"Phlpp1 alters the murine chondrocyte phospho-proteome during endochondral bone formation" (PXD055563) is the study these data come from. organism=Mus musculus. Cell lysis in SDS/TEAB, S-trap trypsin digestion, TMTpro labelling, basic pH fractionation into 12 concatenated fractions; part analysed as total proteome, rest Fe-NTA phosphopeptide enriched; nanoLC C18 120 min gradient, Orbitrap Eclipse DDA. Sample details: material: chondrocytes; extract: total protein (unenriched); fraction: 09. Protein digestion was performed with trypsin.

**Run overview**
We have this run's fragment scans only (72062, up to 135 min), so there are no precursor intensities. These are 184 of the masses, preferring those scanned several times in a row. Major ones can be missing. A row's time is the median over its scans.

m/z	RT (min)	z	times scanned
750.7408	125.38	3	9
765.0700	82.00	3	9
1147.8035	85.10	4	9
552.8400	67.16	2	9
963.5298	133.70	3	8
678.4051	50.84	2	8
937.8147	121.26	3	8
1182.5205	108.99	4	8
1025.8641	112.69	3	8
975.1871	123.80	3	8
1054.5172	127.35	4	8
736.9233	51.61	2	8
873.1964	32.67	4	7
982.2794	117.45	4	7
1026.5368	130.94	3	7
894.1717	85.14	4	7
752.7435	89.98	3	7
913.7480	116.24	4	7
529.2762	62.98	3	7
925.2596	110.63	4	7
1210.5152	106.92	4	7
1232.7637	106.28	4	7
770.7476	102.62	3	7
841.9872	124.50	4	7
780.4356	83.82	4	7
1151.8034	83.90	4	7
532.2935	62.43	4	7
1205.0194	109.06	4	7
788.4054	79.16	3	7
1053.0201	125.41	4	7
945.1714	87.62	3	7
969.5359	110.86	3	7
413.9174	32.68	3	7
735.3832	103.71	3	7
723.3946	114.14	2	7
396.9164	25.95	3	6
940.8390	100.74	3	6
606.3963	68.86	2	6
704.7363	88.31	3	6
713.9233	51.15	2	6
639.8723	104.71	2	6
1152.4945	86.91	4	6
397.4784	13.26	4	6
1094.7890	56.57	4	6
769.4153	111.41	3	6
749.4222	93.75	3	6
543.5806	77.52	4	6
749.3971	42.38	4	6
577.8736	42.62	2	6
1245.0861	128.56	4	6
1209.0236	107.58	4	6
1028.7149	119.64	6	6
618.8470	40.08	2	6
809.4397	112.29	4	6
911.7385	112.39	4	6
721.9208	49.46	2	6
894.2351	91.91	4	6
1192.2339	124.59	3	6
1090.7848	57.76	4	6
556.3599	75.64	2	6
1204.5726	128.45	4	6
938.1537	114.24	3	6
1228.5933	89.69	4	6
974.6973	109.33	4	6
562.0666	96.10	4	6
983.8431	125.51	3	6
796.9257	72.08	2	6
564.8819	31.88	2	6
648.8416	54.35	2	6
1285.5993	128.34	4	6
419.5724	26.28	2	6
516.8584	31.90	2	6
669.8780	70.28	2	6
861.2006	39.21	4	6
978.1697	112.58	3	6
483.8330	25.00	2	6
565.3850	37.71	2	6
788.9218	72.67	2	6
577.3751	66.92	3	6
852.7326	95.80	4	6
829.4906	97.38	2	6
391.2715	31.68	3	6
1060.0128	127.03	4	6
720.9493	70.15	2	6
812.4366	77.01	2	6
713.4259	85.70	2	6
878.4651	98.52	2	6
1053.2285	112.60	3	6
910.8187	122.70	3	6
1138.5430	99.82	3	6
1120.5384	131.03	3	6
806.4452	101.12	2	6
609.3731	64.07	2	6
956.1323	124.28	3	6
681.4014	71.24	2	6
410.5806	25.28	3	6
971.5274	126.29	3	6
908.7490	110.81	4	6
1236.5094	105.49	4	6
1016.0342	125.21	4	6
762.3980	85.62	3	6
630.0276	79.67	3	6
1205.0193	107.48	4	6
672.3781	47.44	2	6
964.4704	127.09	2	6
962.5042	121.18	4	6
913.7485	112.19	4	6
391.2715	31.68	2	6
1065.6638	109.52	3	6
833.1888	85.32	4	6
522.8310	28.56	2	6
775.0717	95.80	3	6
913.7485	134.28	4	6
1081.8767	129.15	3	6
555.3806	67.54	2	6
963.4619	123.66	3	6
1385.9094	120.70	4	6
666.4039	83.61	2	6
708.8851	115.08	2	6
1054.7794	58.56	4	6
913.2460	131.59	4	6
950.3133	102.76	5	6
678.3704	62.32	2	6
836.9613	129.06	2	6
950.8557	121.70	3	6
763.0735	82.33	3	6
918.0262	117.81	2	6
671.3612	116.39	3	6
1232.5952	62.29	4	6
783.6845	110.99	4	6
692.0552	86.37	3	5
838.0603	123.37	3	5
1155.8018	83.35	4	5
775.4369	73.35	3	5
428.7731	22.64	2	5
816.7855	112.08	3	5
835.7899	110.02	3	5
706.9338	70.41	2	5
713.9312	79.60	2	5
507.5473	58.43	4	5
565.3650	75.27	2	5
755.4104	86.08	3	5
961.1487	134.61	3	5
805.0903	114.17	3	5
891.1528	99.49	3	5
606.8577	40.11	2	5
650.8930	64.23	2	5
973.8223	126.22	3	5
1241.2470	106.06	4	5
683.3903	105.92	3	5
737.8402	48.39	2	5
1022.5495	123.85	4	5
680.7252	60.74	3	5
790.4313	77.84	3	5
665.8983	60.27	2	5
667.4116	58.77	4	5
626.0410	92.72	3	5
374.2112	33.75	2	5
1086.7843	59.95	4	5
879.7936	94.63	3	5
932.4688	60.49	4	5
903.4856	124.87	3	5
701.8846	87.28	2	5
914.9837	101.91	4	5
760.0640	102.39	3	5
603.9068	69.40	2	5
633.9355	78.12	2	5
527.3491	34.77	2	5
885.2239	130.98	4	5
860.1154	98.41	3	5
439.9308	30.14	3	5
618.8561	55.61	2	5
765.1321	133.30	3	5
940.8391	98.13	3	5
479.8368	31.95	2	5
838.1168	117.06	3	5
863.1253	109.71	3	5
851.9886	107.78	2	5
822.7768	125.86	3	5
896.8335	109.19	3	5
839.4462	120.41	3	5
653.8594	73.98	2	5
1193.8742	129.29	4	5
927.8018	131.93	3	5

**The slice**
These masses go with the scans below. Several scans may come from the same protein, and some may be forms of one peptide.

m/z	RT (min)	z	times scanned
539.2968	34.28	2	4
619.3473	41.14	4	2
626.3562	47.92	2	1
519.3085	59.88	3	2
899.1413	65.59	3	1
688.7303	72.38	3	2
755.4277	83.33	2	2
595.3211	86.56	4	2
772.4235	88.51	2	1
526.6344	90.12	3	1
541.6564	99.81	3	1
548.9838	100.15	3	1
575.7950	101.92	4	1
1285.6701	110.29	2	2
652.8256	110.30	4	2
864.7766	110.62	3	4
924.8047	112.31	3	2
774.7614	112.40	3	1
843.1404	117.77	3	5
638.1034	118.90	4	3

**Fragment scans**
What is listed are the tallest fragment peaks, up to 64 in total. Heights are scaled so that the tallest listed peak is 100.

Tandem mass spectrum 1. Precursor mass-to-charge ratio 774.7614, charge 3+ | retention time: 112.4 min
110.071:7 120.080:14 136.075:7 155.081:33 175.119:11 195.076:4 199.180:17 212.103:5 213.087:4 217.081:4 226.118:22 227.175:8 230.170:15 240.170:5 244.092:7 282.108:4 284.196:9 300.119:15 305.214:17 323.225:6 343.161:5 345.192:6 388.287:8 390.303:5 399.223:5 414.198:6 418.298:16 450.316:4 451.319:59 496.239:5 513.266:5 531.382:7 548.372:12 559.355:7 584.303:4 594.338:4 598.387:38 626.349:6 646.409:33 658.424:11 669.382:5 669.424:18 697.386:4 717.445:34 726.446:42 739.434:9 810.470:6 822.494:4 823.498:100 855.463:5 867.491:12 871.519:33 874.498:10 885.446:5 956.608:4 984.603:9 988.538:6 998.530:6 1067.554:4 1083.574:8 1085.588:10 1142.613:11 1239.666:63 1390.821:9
Candidates:
  IIGLDQVAGMSETALPGAFK[TMTpro] [very high]
Protein: Myosin-9 (Myh9, Q8VDD5)
Fragment annotation: y1 at 451.32; y2 at 598.39; y3 at 669.42; y4 at 726.45; y5 at 823.50; b2 at 227.18; b3 at 284.20; b7 at 739.43; b8 at 810.47; b9 at 867.49; b10 at 998.53; b11-H2O at 1067.55; a2 at 199.18; PGA internal at 226.12; DQV internal at 343.16; IGLD internal at 399.22; GLDQ internal at 414.20; immonium F at 120.08; cleaved tag at 305.21

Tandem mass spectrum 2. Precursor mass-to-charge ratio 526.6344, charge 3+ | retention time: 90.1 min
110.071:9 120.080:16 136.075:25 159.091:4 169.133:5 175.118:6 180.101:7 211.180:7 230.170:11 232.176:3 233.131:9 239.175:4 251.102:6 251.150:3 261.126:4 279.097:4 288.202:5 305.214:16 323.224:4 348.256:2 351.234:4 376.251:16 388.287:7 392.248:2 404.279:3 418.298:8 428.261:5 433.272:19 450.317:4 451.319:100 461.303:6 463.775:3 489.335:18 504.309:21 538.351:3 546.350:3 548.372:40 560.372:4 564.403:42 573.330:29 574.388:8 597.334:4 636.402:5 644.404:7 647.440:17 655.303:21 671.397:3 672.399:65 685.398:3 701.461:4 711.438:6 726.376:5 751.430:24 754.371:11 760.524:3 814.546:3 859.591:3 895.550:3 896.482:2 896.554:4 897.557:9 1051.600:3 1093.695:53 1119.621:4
Candidates:
  [TMTpro]-QAC[Trioxidation]VLM[Oxidation]IK[TMTpro] [high]
Protein: Myosin-9 (Myh9, Q8VDD5)
Fragment annotation: y1 at 451.32; y2 at 564.40; y3 at 711.44; b1 at 433.27; b2 at 504.31; b3 at 655.30; b4 at 754.37; y3-CH4SO at 647.44; y4-CH4SO at 760.52; y5-CH4SO at 859.59; a4 at 726.38; cleaved tag at 305.21

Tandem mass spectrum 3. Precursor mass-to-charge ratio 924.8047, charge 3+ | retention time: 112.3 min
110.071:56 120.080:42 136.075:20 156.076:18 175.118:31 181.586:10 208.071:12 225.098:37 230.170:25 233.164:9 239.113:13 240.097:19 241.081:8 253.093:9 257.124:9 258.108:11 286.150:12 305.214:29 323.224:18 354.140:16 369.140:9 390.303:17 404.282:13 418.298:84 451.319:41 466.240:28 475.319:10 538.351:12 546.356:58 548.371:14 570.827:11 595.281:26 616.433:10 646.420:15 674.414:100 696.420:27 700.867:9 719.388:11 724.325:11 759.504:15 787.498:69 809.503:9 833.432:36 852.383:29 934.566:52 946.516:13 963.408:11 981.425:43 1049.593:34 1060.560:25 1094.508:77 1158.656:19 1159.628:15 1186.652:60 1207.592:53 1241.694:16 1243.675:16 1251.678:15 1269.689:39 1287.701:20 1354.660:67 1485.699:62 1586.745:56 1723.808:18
Candidates:
  [TMTpro]-LQQLFN[Deamidated]HTMFILEQEEYQR [very high]
Protein: Myosin-9 (Myh9, Q8VDD5) (or a close relative)
Fragment annotation: y1 at 175.12; y3 at 466.24; y4 at 595.28; y5 at 724.33; y6 at 852.38; y7 at 981.43; y8 at 1094.51; y9 at 1207.59; y10 at 1354.66; y11 at 1485.70; y12 at 1586.75; y13 at 1723.81; b1 at 418.30; b2 at 546.36; b3 at 674.41; b4 at 787.50; b5 at 934.57; b6 at 1049.59; b7 at 1186.65; b8 at 1287.70; y2-NH3 at 286.15; y7-H2O at 963.41; b8-H2O at 1269.69; b9-H2O 2+ at 700.87; a1 at 390.30; a3 at 646.42; a4 at 759.50; a7 at 1158.66; N[Deamidated]H-CO internal at 225.10; HT internal at 239.11; EQ-H2O internal at 240.10; N[Deamidated]H internal at 253.09; QQ internal at 257.12; EQ internal at 258.11; N[Deamidated]HT internal at 354.14; immonium H at 110.07; immonium F at 120.08; immonium Y at 136.08; cleaved tag at 305.21

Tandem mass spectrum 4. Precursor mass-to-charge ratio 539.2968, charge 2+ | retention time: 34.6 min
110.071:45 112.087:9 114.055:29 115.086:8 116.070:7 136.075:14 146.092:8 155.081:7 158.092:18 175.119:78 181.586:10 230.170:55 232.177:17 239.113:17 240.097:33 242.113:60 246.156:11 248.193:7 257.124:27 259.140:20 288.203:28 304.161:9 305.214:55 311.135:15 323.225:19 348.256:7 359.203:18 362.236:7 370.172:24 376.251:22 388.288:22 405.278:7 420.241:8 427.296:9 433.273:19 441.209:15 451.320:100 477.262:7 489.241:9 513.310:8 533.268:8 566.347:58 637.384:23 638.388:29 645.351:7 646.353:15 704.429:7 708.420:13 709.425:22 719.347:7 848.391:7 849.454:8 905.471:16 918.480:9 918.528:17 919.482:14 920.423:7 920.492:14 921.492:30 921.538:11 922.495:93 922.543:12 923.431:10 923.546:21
Candidates:
  [Acetyl]-AQQAADK[TMTpro] [very high]
Protein: Myosin-9 (Myh9, Q8VDD5)
Fragment annotation: y1 at 451.32; y2 at 566.35; y3 at 637.38; y4 at 708.42; b1 at 114.06; b2 at 242.11; b3 at 370.17; b4 at 441.21; cleaved tag at 305.21

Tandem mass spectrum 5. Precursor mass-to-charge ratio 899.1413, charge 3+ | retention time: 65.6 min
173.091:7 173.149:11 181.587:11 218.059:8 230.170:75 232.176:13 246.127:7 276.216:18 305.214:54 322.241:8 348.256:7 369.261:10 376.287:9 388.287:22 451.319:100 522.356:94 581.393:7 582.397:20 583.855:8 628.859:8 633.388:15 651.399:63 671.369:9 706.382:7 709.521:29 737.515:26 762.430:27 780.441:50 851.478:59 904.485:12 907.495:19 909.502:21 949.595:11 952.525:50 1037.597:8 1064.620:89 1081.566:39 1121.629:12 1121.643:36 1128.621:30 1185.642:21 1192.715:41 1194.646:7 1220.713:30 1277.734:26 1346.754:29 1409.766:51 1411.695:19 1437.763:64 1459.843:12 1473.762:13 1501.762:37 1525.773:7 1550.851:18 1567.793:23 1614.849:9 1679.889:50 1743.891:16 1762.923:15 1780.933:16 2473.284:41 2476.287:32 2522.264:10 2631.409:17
Candidates:
  [TMTpro]-K[TMTpro]M[Oxidation]EDGVGC[Carbamidomethyl]LETAEEAK[TMTpro] [very high]
Protein: Myosin-9 (Myh9, Q8VDD5)
Fragment annotation: y1 at 451.32; y2 at 522.36; y3 at 651.40; y4 at 780.44; y5 at 851.48; y6 at 952.53; y7 at 1081.57; y8 at 1194.65; y10 at 1411.70; y12 at 1567.79; b1 at 737.52; b1 2+ at 369.26; b4 at 1128.62; b5 at 1185.64; b7 2+ at 671.37; b8 at 1501.76; b9 at 1614.85; b10 at 1743.89; y3-H2O at 633.39; y4-H2O at 762.43; b3-CH4SO at 949.60; b4-CH4SO at 1064.62; b5-CH4SO at 1121.64; b6-CH4SO at 1220.71; b7-CH4SO at 1277.73; b8-CH4SO at 1437.76; b9-CH4SO at 1550.85; b10-CH4SO at 1679.89; b11-CH4SO at 1780.93; a1 at 709.52; a8 at 1473.76; TA internal at 173.09; GC[Carbamidomethyl] internal at 218.06; cleaved tag at 305.21

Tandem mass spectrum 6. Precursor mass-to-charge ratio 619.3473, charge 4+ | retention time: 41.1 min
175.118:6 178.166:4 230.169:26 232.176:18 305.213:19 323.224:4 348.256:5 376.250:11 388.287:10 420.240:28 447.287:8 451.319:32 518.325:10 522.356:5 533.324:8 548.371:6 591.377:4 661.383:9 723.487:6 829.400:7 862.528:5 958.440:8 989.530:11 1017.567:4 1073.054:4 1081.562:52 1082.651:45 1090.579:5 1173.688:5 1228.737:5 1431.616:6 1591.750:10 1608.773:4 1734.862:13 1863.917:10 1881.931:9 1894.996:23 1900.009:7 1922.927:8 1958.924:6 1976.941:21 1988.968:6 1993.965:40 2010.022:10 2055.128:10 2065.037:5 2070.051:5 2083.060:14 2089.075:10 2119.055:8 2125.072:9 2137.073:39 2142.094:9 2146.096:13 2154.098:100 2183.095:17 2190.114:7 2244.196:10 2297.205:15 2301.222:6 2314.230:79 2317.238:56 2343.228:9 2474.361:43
Candidates:
  [TMTpro]-DLQGRDEQSEEK[TMTpro]K[TMTpro] [high]
Protein: Myosin-9 (Myh9, Q8VDD5)
Fragment annotation: y1 at 451.32; y5 at 1228.74; y12 at 2055.13; b1 at 420.24; b2 at 533.32; b3 at 661.38; b6 at 989.53; b11 at 1591.75; p at 2474.36; cleaved tag at 305.21

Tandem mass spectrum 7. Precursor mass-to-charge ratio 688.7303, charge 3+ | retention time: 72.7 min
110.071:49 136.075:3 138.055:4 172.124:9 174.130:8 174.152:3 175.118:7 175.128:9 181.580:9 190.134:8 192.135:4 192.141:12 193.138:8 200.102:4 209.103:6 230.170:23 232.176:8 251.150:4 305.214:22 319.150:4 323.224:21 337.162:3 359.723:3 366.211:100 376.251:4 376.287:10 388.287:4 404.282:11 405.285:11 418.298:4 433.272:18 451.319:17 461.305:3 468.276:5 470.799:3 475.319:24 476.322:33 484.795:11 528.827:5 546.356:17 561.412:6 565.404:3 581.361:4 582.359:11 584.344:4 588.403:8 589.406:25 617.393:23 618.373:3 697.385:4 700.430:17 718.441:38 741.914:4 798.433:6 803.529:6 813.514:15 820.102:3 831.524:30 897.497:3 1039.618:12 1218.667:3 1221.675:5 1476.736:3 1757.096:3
Candidates:
  [TMTpro]-QIATLHAQVTDMK[TMTpro] [very high]
Protein: Myosin-9 (Myh9, Q8VDD5)
Fragment annotation: y1 at 451.32; y2 at 582.36; y3 at 697.39; y4 at 798.43; y5 at 897.50; b1 at 433.27; b2 at 546.36; b3 at 617.39; b4 at 718.44; b5 at 831.52; b6 2+ at 484.80; b7 at 1039.62; b8 2+ at 584.34; b11 2+ at 741.91; b4-H2O at 700.43; b5-H2O at 813.51; a5 at 803.53; AQ internal at 200.10; HA internal at 209.10; LH internal at 251.15; HAQ internal at 337.16; immonium H at 110.07; cleaved tag at 305.21

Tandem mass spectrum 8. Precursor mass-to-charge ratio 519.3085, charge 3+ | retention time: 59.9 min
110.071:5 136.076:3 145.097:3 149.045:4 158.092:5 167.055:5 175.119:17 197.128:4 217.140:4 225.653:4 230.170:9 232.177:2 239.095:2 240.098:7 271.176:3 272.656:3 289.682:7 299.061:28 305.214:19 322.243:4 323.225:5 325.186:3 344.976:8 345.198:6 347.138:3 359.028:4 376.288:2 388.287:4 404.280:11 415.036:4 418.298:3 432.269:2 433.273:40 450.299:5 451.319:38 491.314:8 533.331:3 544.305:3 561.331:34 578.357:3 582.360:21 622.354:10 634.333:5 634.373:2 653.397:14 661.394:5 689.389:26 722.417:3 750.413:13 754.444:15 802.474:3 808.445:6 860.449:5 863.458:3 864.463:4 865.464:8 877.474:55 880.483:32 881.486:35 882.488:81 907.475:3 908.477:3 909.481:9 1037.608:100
Candidates:
  [TMTpro]-QQQLTAMK[TMTpro] [very high]
Protein: Myosin-9 (Myh9, Q8VDD5) (or a close relative)
Fragment annotation: y1 at 451.32; y2 at 582.36; y3 at 653.40; y4 at 754.44; b1 at 433.27; b2 at 561.33; b3 at 689.39; b4 at 802.47; b2-NH3 at 544.31; a2 at 533.33; a3 at 661.39; cleaved tag at 305.21

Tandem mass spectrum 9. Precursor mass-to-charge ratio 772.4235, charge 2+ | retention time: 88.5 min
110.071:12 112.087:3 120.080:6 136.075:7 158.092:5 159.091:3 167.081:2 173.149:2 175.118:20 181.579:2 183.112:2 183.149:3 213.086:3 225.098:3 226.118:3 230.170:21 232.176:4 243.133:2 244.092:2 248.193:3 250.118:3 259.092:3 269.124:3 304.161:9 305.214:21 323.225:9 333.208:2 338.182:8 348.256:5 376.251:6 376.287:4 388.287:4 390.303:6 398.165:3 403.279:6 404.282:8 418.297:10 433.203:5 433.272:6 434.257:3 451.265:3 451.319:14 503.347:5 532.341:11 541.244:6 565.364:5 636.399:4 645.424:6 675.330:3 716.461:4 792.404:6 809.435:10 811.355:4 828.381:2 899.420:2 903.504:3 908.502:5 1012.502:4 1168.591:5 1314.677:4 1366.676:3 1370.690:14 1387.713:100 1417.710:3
Candidates:
  [TMTpro]-AGVLAH[Oxidation]LEEER [high]
Protein: Myosin-9 (Myh9, Q8VDD5) (or a close relative)
Fragment annotation: y1 at 175.12; y2 at 304.16; y3 at 433.20; y5 at 675.33; y6 at 828.38; y7 at 899.42; y8 at 1012.50; y10 at 1168.59; b1 at 376.25; b2 at 433.27; b3 at 532.34; b4 at 645.42; b5 at 716.46; y1-NH3 at 158.09; y6-NH3 at 811.36; a1 at 348.26; LAH[Oxidation] internal at 338.18; LAH[Oxidation]L internal at 451.27; immonium H at 110.07; immonium R-NH3 at 112.09; cleaved tag at 305.21

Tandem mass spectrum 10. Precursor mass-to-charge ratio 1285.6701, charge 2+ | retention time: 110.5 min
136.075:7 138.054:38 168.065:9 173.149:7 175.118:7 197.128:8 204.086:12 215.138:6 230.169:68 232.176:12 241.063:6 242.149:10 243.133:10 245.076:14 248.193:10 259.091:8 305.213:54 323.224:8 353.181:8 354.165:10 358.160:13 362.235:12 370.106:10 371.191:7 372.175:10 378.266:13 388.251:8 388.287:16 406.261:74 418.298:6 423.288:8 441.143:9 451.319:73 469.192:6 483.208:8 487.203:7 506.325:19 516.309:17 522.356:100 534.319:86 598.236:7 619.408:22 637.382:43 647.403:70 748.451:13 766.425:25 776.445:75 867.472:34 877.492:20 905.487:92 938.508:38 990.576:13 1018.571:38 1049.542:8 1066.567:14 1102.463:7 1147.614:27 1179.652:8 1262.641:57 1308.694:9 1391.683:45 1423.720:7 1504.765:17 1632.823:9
Candidates:
  [TMTpro]-TQLEELEDELQATEDAK[TMTpro] [very high]
Protein: Myosin-9 (Myh9, Q8VDD5) (or a close relative)
Fragment annotation: y1 at 451.32; y2 at 522.36; y3 at 637.38; y4 at 766.43; y5 at 867.47; y6 at 938.51; y7 at 1066.57; y8 at 1179.65; y9 at 1308.69; y10 at 1423.72; b1 at 406.26; b2 at 534.32; b3 at 647.40; b4 at 776.45; b5 at 905.49; b6 at 1018.57; b7 at 1147.61; b8 at 1262.64; b9 at 1391.68; b10 at 1504.77; b11 at 1632.82; y7-NH3 at 1049.54; b2-H2O at 516.31; a1 at 378.27; a2 at 506.33; a3 at 619.41; a4 at 748.45; a5 at 877.49; a6 at 990.58; LE-CO internal at 215.14; QL internal at 242.15; LE internal at 243.13; ED internal at 245.08; EE internal at 259.09; QLE-H2O internal at 353.18; LEE-H2O internal at 354.17; LED internal at 358.16; QLE internal at 371.19; LEE internal at 372.18; ELED internal at 487.20; cleaved tag at 305.21

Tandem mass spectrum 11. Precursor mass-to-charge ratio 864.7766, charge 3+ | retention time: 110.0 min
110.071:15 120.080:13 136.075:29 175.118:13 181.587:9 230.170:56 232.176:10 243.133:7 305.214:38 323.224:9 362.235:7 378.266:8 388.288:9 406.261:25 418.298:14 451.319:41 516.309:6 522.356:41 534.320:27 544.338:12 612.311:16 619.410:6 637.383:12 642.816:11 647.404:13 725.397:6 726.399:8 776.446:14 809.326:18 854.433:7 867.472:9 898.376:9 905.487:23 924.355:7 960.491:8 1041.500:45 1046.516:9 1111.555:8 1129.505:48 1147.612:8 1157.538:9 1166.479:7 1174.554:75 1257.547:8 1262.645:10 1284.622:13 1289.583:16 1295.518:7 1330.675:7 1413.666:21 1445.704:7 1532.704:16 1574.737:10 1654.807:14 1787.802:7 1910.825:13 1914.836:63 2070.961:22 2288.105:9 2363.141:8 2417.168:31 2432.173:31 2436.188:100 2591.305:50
Relative to scan 10, this peptide measures about 21.98 Da heavier. Shared peaks include scan 10's b4, b5, b7, b8, y1, y2, y3 and y5. Moved by the same mass: that scan's b9 to 1413.67, b11 to 1654.81, y9 to 1330.68, y10 to 1445.70.
Candidates:
  [TMTpro]-TQLEELEDELQATEDAK[TMTpro] + a sodium ion in place of a proton (+21.982 Da) (site open) [high]
Protein: Myosin-9 (Myh9, Q8VDD5) (or a close relative)
Fragment annotation: y1 at 451.32; y2 at 522.36; y3 at 637.38; y5 at 867.47; y9 at 1330.68; y10 at 1445.70; y11 at 1574.74; b1 at 406.26; b2 at 534.32; b3 at 647.40; b4 at 776.45; b5 at 905.49; b7 at 1147.61; b8 at 1262.65; b9 at 1413.67; b11 at 1654.81; b15 at 2070.96; b2-H2O at 516.31; a1 at 378.27; a3 at 619.41; cleaved tag at 305.21

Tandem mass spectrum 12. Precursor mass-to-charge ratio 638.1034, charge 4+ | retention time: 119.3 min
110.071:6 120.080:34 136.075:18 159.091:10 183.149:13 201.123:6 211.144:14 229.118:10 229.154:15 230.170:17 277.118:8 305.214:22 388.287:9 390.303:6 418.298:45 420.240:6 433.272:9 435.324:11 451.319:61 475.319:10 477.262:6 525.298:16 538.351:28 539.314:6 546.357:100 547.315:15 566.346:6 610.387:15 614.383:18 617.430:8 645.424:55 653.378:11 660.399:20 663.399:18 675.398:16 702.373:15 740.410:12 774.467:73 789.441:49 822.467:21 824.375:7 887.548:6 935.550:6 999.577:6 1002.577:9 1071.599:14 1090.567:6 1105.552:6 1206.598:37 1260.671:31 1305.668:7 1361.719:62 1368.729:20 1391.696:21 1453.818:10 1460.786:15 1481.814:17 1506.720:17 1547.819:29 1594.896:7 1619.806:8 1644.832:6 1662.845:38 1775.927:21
Candidates: no confident match

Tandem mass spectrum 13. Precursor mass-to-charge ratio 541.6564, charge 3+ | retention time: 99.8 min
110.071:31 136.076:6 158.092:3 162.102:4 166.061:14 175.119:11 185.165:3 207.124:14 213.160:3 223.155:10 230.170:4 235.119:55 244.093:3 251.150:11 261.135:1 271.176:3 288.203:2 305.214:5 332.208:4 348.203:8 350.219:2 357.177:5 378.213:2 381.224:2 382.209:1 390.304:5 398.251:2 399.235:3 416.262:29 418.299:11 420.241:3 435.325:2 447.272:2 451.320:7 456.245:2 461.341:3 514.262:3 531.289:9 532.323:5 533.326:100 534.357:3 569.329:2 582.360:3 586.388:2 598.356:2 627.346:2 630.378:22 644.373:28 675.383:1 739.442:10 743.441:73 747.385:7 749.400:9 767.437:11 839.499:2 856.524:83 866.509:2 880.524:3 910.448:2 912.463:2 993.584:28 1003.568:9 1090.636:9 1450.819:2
Candidates:
  [TMTpro]-LDPHLVLDQLR [very high]
Protein: Myosin-9 (Myh9, Q8VDD5) (or a close relative)
Fragment annotation: y1 at 175.12; y2 at 288.20; y3 at 416.26; y4 at 531.29; y5 at 644.37; y6 at 743.44; y7 at 856.52; y8 at 993.58; y9 at 1090.64; b1 at 418.30; b2 at 533.33; b3 at 630.38; b4 at 767.44; b5 at 880.52; y1-NH3 at 158.09; y2-NH3 at 271.18; y3-H2O at 398.25; y3-NH3 at 399.24; y4-NH3 at 514.26; y5-NH3 at 627.35; y7-NH3 at 839.50; a1 at 390.30; a4 at 739.44; LV-CO internal at 185.17; PH-CO internal at 207.12; LV internal at 213.16; HL-CO internal at 223.16; PH internal at 235.12; DQ internal at 244.09; HL internal at 251.15; PHL internal at 348.20; HLV internal at 350.22; LDQ internal at 357.18; PHLV internal at 447.27; VLDQ internal at 456.25; PHLVLD internal at 675.38; immonium H at 110.07; cleaved tag at 305.21

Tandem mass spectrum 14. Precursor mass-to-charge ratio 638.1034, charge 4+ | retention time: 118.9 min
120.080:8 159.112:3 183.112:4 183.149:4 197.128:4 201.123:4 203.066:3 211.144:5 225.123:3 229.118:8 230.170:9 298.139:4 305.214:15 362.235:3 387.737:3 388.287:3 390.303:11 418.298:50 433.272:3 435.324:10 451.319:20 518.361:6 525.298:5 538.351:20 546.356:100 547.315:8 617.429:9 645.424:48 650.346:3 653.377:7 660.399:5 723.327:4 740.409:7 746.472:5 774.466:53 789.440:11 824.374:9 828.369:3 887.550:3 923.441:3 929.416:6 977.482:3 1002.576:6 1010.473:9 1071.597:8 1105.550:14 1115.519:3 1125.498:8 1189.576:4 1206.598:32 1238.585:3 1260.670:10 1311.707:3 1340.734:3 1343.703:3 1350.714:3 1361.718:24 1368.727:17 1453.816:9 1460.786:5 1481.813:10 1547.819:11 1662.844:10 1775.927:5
Candidates: not identified

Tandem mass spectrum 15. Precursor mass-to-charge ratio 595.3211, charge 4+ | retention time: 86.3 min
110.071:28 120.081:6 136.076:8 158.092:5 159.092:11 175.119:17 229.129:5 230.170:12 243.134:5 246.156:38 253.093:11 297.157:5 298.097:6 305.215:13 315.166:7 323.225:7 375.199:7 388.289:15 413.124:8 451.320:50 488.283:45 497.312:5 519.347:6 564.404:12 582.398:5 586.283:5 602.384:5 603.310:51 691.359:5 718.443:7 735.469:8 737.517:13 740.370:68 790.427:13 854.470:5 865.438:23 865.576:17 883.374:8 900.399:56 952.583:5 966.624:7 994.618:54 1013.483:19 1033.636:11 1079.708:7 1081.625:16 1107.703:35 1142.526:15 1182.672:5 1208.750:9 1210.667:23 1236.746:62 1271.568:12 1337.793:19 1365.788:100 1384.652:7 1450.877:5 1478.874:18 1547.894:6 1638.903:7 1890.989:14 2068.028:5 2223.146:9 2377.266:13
Candidates:
  [TMTpro]-K[TMTpro]QELEEIC[Carbamidomethyl]HDLEAR [very high]
Protein: Myosin-9 (Myh9, Q8VDD5)
Fragment annotation: y1 at 175.12; y2 at 246.16; y3 at 375.20; y4 at 488.28; y5 at 603.31; y6 at 740.37; y7 at 900.40; y8 at 1013.48; y9 at 1142.53; y10 at 1271.57; y11 at 1384.65; b1 at 737.52; b2 at 865.58; b3 at 994.62; b4 at 1107.70; b5 at 1236.75; b6 at 1365.79; b7 at 1478.87; b8 at 1638.90; b10 at 1890.99; y1-NH3 at 158.09; y2-NH3 at 229.13; y5-NH3 at 586.28; y7-NH3 at 883.37; a3 at 966.62; a4 at 1079.71; a5 at 1208.75; a6 at 1337.79; a7 at 1450.88; EL internal at 243.13; HD internal at 253.09; C[Carbamidomethyl]H internal at 298.10; C[Carbamidomethyl]HD internal at 413.12; immonium H at 110.07; cleaved tag at 305.22

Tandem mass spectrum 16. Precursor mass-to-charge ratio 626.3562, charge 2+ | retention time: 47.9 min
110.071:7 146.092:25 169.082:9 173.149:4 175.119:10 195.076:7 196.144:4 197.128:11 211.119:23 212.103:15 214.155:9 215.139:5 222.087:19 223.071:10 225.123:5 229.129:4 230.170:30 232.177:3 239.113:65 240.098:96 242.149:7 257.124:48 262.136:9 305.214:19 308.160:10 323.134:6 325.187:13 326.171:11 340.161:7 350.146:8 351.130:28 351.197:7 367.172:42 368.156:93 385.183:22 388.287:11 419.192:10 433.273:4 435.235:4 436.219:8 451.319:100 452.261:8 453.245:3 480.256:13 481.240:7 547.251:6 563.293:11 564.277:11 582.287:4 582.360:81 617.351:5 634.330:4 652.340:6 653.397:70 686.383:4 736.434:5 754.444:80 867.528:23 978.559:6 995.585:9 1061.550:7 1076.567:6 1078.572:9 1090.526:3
Against scan 8, the neutral mass is about 304.21 Da lighter. The peaks in common include that scan's y1, y2, y3 and y4. Moved by the same mass: that scan's b2 to 257.12, b3 to 385.18.
Candidates:
  QQQLTAMK[TMTpro] [very high]
Protein: Myosin-9 (Myh9, Q8VDD5) (or a close relative)
Fragment annotation: y1 at 451.32; y2 at 582.36; y3 at 653.40; y4 at 754.44; y5 at 867.53; y6 at 995.59; b2 at 257.12; b3 at 385.18; y4-H2O at 736.43; y6-NH3 at 978.56; b2-H2O at 239.11; b2-NH3 at 240.10; b3-H2O at 367.17; b3-NH3 at 368.16; b4-H2O at 480.26; b4-NH3 at 481.24; b5-NH3 at 582.29; b6-H2O at 652.34; a2 at 229.13; p-H2O 2+ at 617.35; LT-H2O internal at 197.13; QL-CO internal at 214.16; LT internal at 215.14; QL internal at 242.15; cleaved tag at 305.21

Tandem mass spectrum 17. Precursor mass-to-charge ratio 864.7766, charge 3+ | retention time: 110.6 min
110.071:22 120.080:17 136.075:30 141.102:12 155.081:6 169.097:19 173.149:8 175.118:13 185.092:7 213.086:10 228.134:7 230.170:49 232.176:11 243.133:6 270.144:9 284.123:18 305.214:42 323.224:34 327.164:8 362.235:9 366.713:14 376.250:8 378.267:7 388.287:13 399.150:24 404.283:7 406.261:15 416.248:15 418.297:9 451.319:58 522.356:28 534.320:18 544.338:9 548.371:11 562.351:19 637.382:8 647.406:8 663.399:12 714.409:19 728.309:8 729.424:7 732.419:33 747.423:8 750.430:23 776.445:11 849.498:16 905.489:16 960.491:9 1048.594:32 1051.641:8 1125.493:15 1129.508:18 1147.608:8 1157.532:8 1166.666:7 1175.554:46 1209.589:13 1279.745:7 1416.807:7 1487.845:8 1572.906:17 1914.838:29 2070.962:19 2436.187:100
The same precursor as scan 11. A modification may sit on another residue here, which would move the fragments between the two sites. Recurring here: scan 11's b3, b4, b5, b7, b15, y1, y2 and y3.
Candidates:
  [TMTpro]-TQLEELEDELQATEDAK[TMTpro] and a sodium ion in place of a proton (+21.982 Da), position not fixed by the fragments [high]
Protein: Myosin-9 (Myh9, Q8VDD5) (or a close relative)
Fragment annotation: y1 at 451.32; y2 at 522.36; y3 at 637.38; y6 at 960.49; b1 at 406.26; b2 at 534.32; b3 at 647.41; b4 at 776.45; b5 at 905.49; b7 at 1147.61; b15 at 2070.96; a1 at 378.27; cleaved tag at 305.21

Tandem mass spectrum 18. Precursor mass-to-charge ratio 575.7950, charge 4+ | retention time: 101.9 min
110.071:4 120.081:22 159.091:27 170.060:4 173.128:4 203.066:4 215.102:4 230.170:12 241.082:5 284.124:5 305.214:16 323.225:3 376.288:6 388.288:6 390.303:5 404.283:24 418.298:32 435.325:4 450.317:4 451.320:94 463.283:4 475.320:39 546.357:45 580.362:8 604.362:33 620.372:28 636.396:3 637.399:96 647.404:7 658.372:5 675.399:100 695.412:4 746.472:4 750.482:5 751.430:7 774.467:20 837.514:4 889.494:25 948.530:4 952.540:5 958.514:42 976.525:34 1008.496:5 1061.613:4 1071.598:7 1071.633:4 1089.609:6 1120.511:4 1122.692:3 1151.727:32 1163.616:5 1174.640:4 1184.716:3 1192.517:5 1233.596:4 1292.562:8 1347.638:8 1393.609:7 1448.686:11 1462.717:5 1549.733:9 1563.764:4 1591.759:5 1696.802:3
Candidates:
  [TMTpro]-VAEFTTNLMEEEEK[TMTpro] with a sodium ion in place of a proton (+21.982 Da); the site is not settled [high]
Protein: Myosin-9 (Myh9, Q8VDD5)
Fragment annotation: y1 at 451.32; y2 at 580.36; y6 at 1120.51; y7 at 1233.60; y8 at 1347.64; y9 at 1448.69; y10 at 1549.73; y11 at 1696.80; b1 at 404.28; b2 at 475.32; b3 at 604.36; b4 at 751.43; b10 at 1462.72; b11 at 1591.76; b8-NH3 at 1163.62; a1 at 376.29; a11 at 1563.76; immonium F at 120.08; cleaved tag at 305.21

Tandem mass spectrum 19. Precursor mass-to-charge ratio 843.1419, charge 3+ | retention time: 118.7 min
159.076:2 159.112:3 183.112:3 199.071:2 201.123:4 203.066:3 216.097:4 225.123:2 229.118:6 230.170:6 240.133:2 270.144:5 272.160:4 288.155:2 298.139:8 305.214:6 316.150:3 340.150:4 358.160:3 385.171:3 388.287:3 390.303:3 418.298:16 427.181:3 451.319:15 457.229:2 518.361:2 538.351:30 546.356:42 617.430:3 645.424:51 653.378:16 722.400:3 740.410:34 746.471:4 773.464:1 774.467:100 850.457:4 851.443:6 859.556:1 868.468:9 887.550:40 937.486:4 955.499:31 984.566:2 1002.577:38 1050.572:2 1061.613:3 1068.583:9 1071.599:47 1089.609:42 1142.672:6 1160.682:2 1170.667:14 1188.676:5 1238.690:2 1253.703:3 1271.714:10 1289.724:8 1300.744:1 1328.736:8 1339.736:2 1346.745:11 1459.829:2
Candidates:
  [TMTpro]-LQVELDSVTGLLSQSDSK[TMTpro] [very high]
Protein: Myosin-9 (Myh9, Q8VDD5)
Fragment annotation: y1 at 451.32; y2 at 538.35; y3 at 653.38; y4 at 740.41; y5 at 868.47; y6 at 955.50; y7 at 1068.58; y9 at 1238.69; y10 at 1339.74; b1 at 418.30; b2 at 546.36; b3 at 645.42; b4 at 774.47; b5 at 887.55; b6 at 1002.58; b7 at 1089.61; b8 at 1188.68; b9 at 1289.72; b10 at 1346.75; b11 at 1459.83; y4-H2O at 722.40; y5-H2O at 850.46; y5-NH3 at 851.44; y6-H2O at 937.49; y7-H2O at 1050.57; b6-H2O at 984.57; b7-H2O at 1071.60; b8-H2O at 1170.67; b9-H2O at 1271.71; b10-H2O at 1328.74; a1 at 390.30; a2 at 518.36; a3 at 617.43; a4 at 746.47; a5 at 859.56; a7 at 1061.61; a8 at 1160.68; TG internal at 159.08; VT-H2O internal at 183.11; VT internal at 201.12; DS internal at 203.07; SQ internal at 216.10; VE internal at 229.12; SVT-H2O internal at 270.14; TGL internal at 272.16; SVT internal at 288.16; LDS-H2O internal at 298.14; LDS internal at 316.15; ELD-H2O internal at 340.15; ELD internal at 358.16; VELD internal at 457.23; cleaved tag at 305.21

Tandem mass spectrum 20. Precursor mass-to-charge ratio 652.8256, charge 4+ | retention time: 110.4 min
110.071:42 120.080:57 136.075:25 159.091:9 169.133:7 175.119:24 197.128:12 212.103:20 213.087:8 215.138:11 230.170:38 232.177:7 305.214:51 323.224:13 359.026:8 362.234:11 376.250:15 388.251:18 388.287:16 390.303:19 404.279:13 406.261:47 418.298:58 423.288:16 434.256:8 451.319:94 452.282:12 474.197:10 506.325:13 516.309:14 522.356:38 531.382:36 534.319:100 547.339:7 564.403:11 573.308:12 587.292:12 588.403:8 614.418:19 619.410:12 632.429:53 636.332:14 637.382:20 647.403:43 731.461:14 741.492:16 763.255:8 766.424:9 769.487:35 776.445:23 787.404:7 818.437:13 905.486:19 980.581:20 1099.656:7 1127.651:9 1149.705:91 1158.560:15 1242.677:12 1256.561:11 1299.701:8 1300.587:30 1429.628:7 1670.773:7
Compared with scan 10, this peptide measures about 37.95 Da heavier. The peaks in common include scan 10's b2, b3, b4, b5, y1, y2, y3 and y4. Moved by the same mass: that scan's b8 to 1300.59, b9 to 1429.63, b11 to 1670.77.
Candidates:
  [TMTpro]-TQLEELEDELQATEDAK[TMTpro] plus a calcium ion in place of two protons (+37.947 Da), site not determined [high]
Protein: Myosin-9 (Myh9, Q8VDD5) (or a close relative)
Fragment annotation: y1 at 451.32; y2 at 522.36; y3 at 637.38; y4 at 766.42; b1 at 406.26; b2 at 534.32; b3 at 647.40; b4 at 776.45; b5 at 905.49; b8 at 1300.59; b9 at 1429.63; b11 at 1670.77; b2-H2O at 516.31; a2 at 506.33; a3 at 619.41; cleaved tag at 305.21

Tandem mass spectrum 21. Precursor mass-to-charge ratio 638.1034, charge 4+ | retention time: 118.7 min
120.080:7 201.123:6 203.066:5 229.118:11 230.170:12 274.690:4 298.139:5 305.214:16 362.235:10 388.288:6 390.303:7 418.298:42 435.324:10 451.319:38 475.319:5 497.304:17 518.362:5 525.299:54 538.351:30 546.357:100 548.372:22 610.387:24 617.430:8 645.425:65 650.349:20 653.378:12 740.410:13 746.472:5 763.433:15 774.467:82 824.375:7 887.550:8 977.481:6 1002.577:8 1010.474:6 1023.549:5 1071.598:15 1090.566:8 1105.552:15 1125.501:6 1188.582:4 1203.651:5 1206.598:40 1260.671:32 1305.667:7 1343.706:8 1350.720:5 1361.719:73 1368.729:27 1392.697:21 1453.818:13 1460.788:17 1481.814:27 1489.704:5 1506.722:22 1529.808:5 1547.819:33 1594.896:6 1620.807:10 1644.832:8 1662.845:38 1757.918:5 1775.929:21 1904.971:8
Candidates: no reliable match

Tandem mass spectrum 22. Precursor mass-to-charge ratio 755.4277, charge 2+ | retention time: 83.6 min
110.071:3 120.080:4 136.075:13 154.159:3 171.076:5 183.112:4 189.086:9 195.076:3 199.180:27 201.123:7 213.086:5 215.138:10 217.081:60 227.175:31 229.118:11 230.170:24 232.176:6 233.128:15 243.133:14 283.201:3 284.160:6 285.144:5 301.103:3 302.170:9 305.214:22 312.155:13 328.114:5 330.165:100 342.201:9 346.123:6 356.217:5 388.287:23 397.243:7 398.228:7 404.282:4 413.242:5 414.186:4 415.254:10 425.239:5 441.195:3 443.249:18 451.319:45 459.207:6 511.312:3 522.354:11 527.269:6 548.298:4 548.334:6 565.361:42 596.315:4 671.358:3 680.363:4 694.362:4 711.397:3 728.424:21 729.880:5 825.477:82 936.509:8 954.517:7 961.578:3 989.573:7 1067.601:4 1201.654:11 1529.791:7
Candidates:
  TDLLLEPYNK[TMTpro] [very high]
Protein: Myosin-9 (Myh9, Q8VDD5)
Fragment annotation: y1 at 451.32; y2 at 565.36; y3 at 728.42; y4 at 825.48; y5 at 954.52; y6 at 1067.60; b2 at 217.08; b3 at 330.17; b4 at 443.25; y2-NH3 at 548.33; y3-NH3 at 711.40; y5-H2O at 936.51; b3-H2O at 312.16; b4-H2O at 425.24; a2 at 189.09; a3 at 302.17; a4 at 415.25; LL-CO internal at 199.18; DL-CO internal at 201.12; LE-CO internal at 215.14; LL internal at 227.18; DL internal at 229.12; LE internal at 243.13; DLL internal at 342.20; LLE internal at 356.22; immonium Y at 136.08; cleaved tag at 305.21

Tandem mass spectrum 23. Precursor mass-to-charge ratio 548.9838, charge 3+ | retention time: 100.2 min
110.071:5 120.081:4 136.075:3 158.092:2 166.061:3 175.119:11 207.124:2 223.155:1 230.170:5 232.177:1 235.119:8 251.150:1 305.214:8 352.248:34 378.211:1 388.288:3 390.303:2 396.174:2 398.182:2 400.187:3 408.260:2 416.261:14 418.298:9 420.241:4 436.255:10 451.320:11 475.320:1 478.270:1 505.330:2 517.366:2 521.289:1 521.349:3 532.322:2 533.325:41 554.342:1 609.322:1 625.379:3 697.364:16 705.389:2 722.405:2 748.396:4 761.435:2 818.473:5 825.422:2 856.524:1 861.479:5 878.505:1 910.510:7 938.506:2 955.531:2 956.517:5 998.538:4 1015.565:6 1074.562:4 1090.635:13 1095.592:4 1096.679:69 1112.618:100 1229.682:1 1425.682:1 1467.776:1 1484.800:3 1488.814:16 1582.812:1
Compared with scan 13, the neutral mass is about 21.98 Da heavier. The peaks in common include scan 13's b1, b2, y1 and y3. Shifted by that mass: that scan's y7 to 878.51, y8 to 1015.57, y9 to 1112.62.
Candidates:
  [TMTpro]-LDPHLVLDQLR + a sodium ion in place of a proton (+21.982 Da) (site open) [high]
Protein: Myosin-9 (Myh9, Q8VDD5) (or a close relative)
Fragment annotation: y1 at 175.12; y3 at 416.26; y7 at 878.51; y8 at 1015.57; y9 at 1112.62; b1 at 418.30; b2 at 533.33; b8 at 1229.68; y1-NH3 at 158.09; y6-NH3 at 748.40; y7-NH3 at 861.48; y8-NH3 at 998.54; y9-NH3 at 1095.59; a1 at 390.30; a2 at 505.33; PH-CO internal at 207.12; HL-CO internal at 223.16; PH internal at 235.12; HL internal at 251.15; PHLVLD[Cation:Na] internal at 697.36; immonium H at 110.07; cleaved tag at 305.21

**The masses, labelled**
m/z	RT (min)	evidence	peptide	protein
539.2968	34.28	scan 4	[Acetyl]-AQQAADK[TMTpro]	Myh9
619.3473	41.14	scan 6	[TMTpro]-DLQGRDEQSEEK[TMTpro]K[TMTpro]	Myh9
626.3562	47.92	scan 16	QQQLTAMK[TMTpro]	Myh9 (or a close relative)
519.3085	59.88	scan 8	[TMTpro]-QQQLTAMK[TMTpro]	Myh9 (or a close relative)
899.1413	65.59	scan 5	[TMTpro]-K[TMTpro]M[Oxidation]EDGVGC[Carbamidomethyl]LETAEEAK[TMTpro]	Myh9
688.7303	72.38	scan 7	[TMTpro]-QIATLHAQVTDMK[TMTpro]	Myh9
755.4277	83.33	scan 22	TDLLLEPYNK[TMTpro]	Myh9
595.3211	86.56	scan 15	[TMTpro]-K[TMTpro]QELEEIC[Carbamidomethyl]HDLEAR	Myh9
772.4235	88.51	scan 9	[TMTpro]-AGVLAH[Oxidation]LEEER	Myh9 (or a close relative)
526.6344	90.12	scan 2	[TMTpro]-QAC[Trioxidation]VLM[Oxidation]IK[TMTpro]	Myh9
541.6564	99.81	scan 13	[TMTpro]-LDPHLVLDQLR	Myh9 (or a close relative)
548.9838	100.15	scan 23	[TMTpro]-LDPHLVLDQLR plus a sodium ion in place of a proton (+21.982 Da), site not determined	Myh9 (or a close relative)
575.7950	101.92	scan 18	[TMTpro]-VAEFTTNLMEEEEK[TMTpro] plus a sodium ion in place of a proton (+21.982 Da), site not determined	Myh9
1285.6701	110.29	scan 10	[TMTpro]-TQLEELEDELQATEDAK[TMTpro]	Myh9 (or a close relative)
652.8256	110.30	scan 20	[TMTpro]-TQLEELEDELQATEDAK[TMTpro] with a calcium ion in place of two protons (+37.947 Da) (unlocalised)	Myh9 (or a close relative)
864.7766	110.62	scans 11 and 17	[TMTpro]-TQLEELEDELQATEDAK[TMTpro] with a sodium ion in place of a proton (+21.982 Da); the site is not settled	Myh9 (or a close relative)
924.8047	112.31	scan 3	[TMTpro]-LQQLFN[Deamidated]HTMFILEQEEYQR	Myh9 (or a close relative)
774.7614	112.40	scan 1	IIGLDQVAGMSETALPGAFK[TMTpro]	Myh9
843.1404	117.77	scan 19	[TMTpro]-LQVELDSVTGLLSQSDSK[TMTpro]	Myh9
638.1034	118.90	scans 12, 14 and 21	not assigned	-

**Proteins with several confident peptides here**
- Scans 1, 2, 3, 4, 5, 6, 7, 8, 9, 10, 11, 13, 15, 16, 17, 18, 19, 20, 22 and 23: 15 peptides of Myosin-9 (Myh9, Q8VDD5). These scans cover residues 2-8, 290-299, 476-494, 618-637, 683-693, 738-745, 765-775, 803-810, 910-923, 1001-1014, 1278-1295, 1358-1370, 1372-1387, 1539-1555 and 1572-1584 of its 1960 residues. 5 of the peptides could also come from a close relative.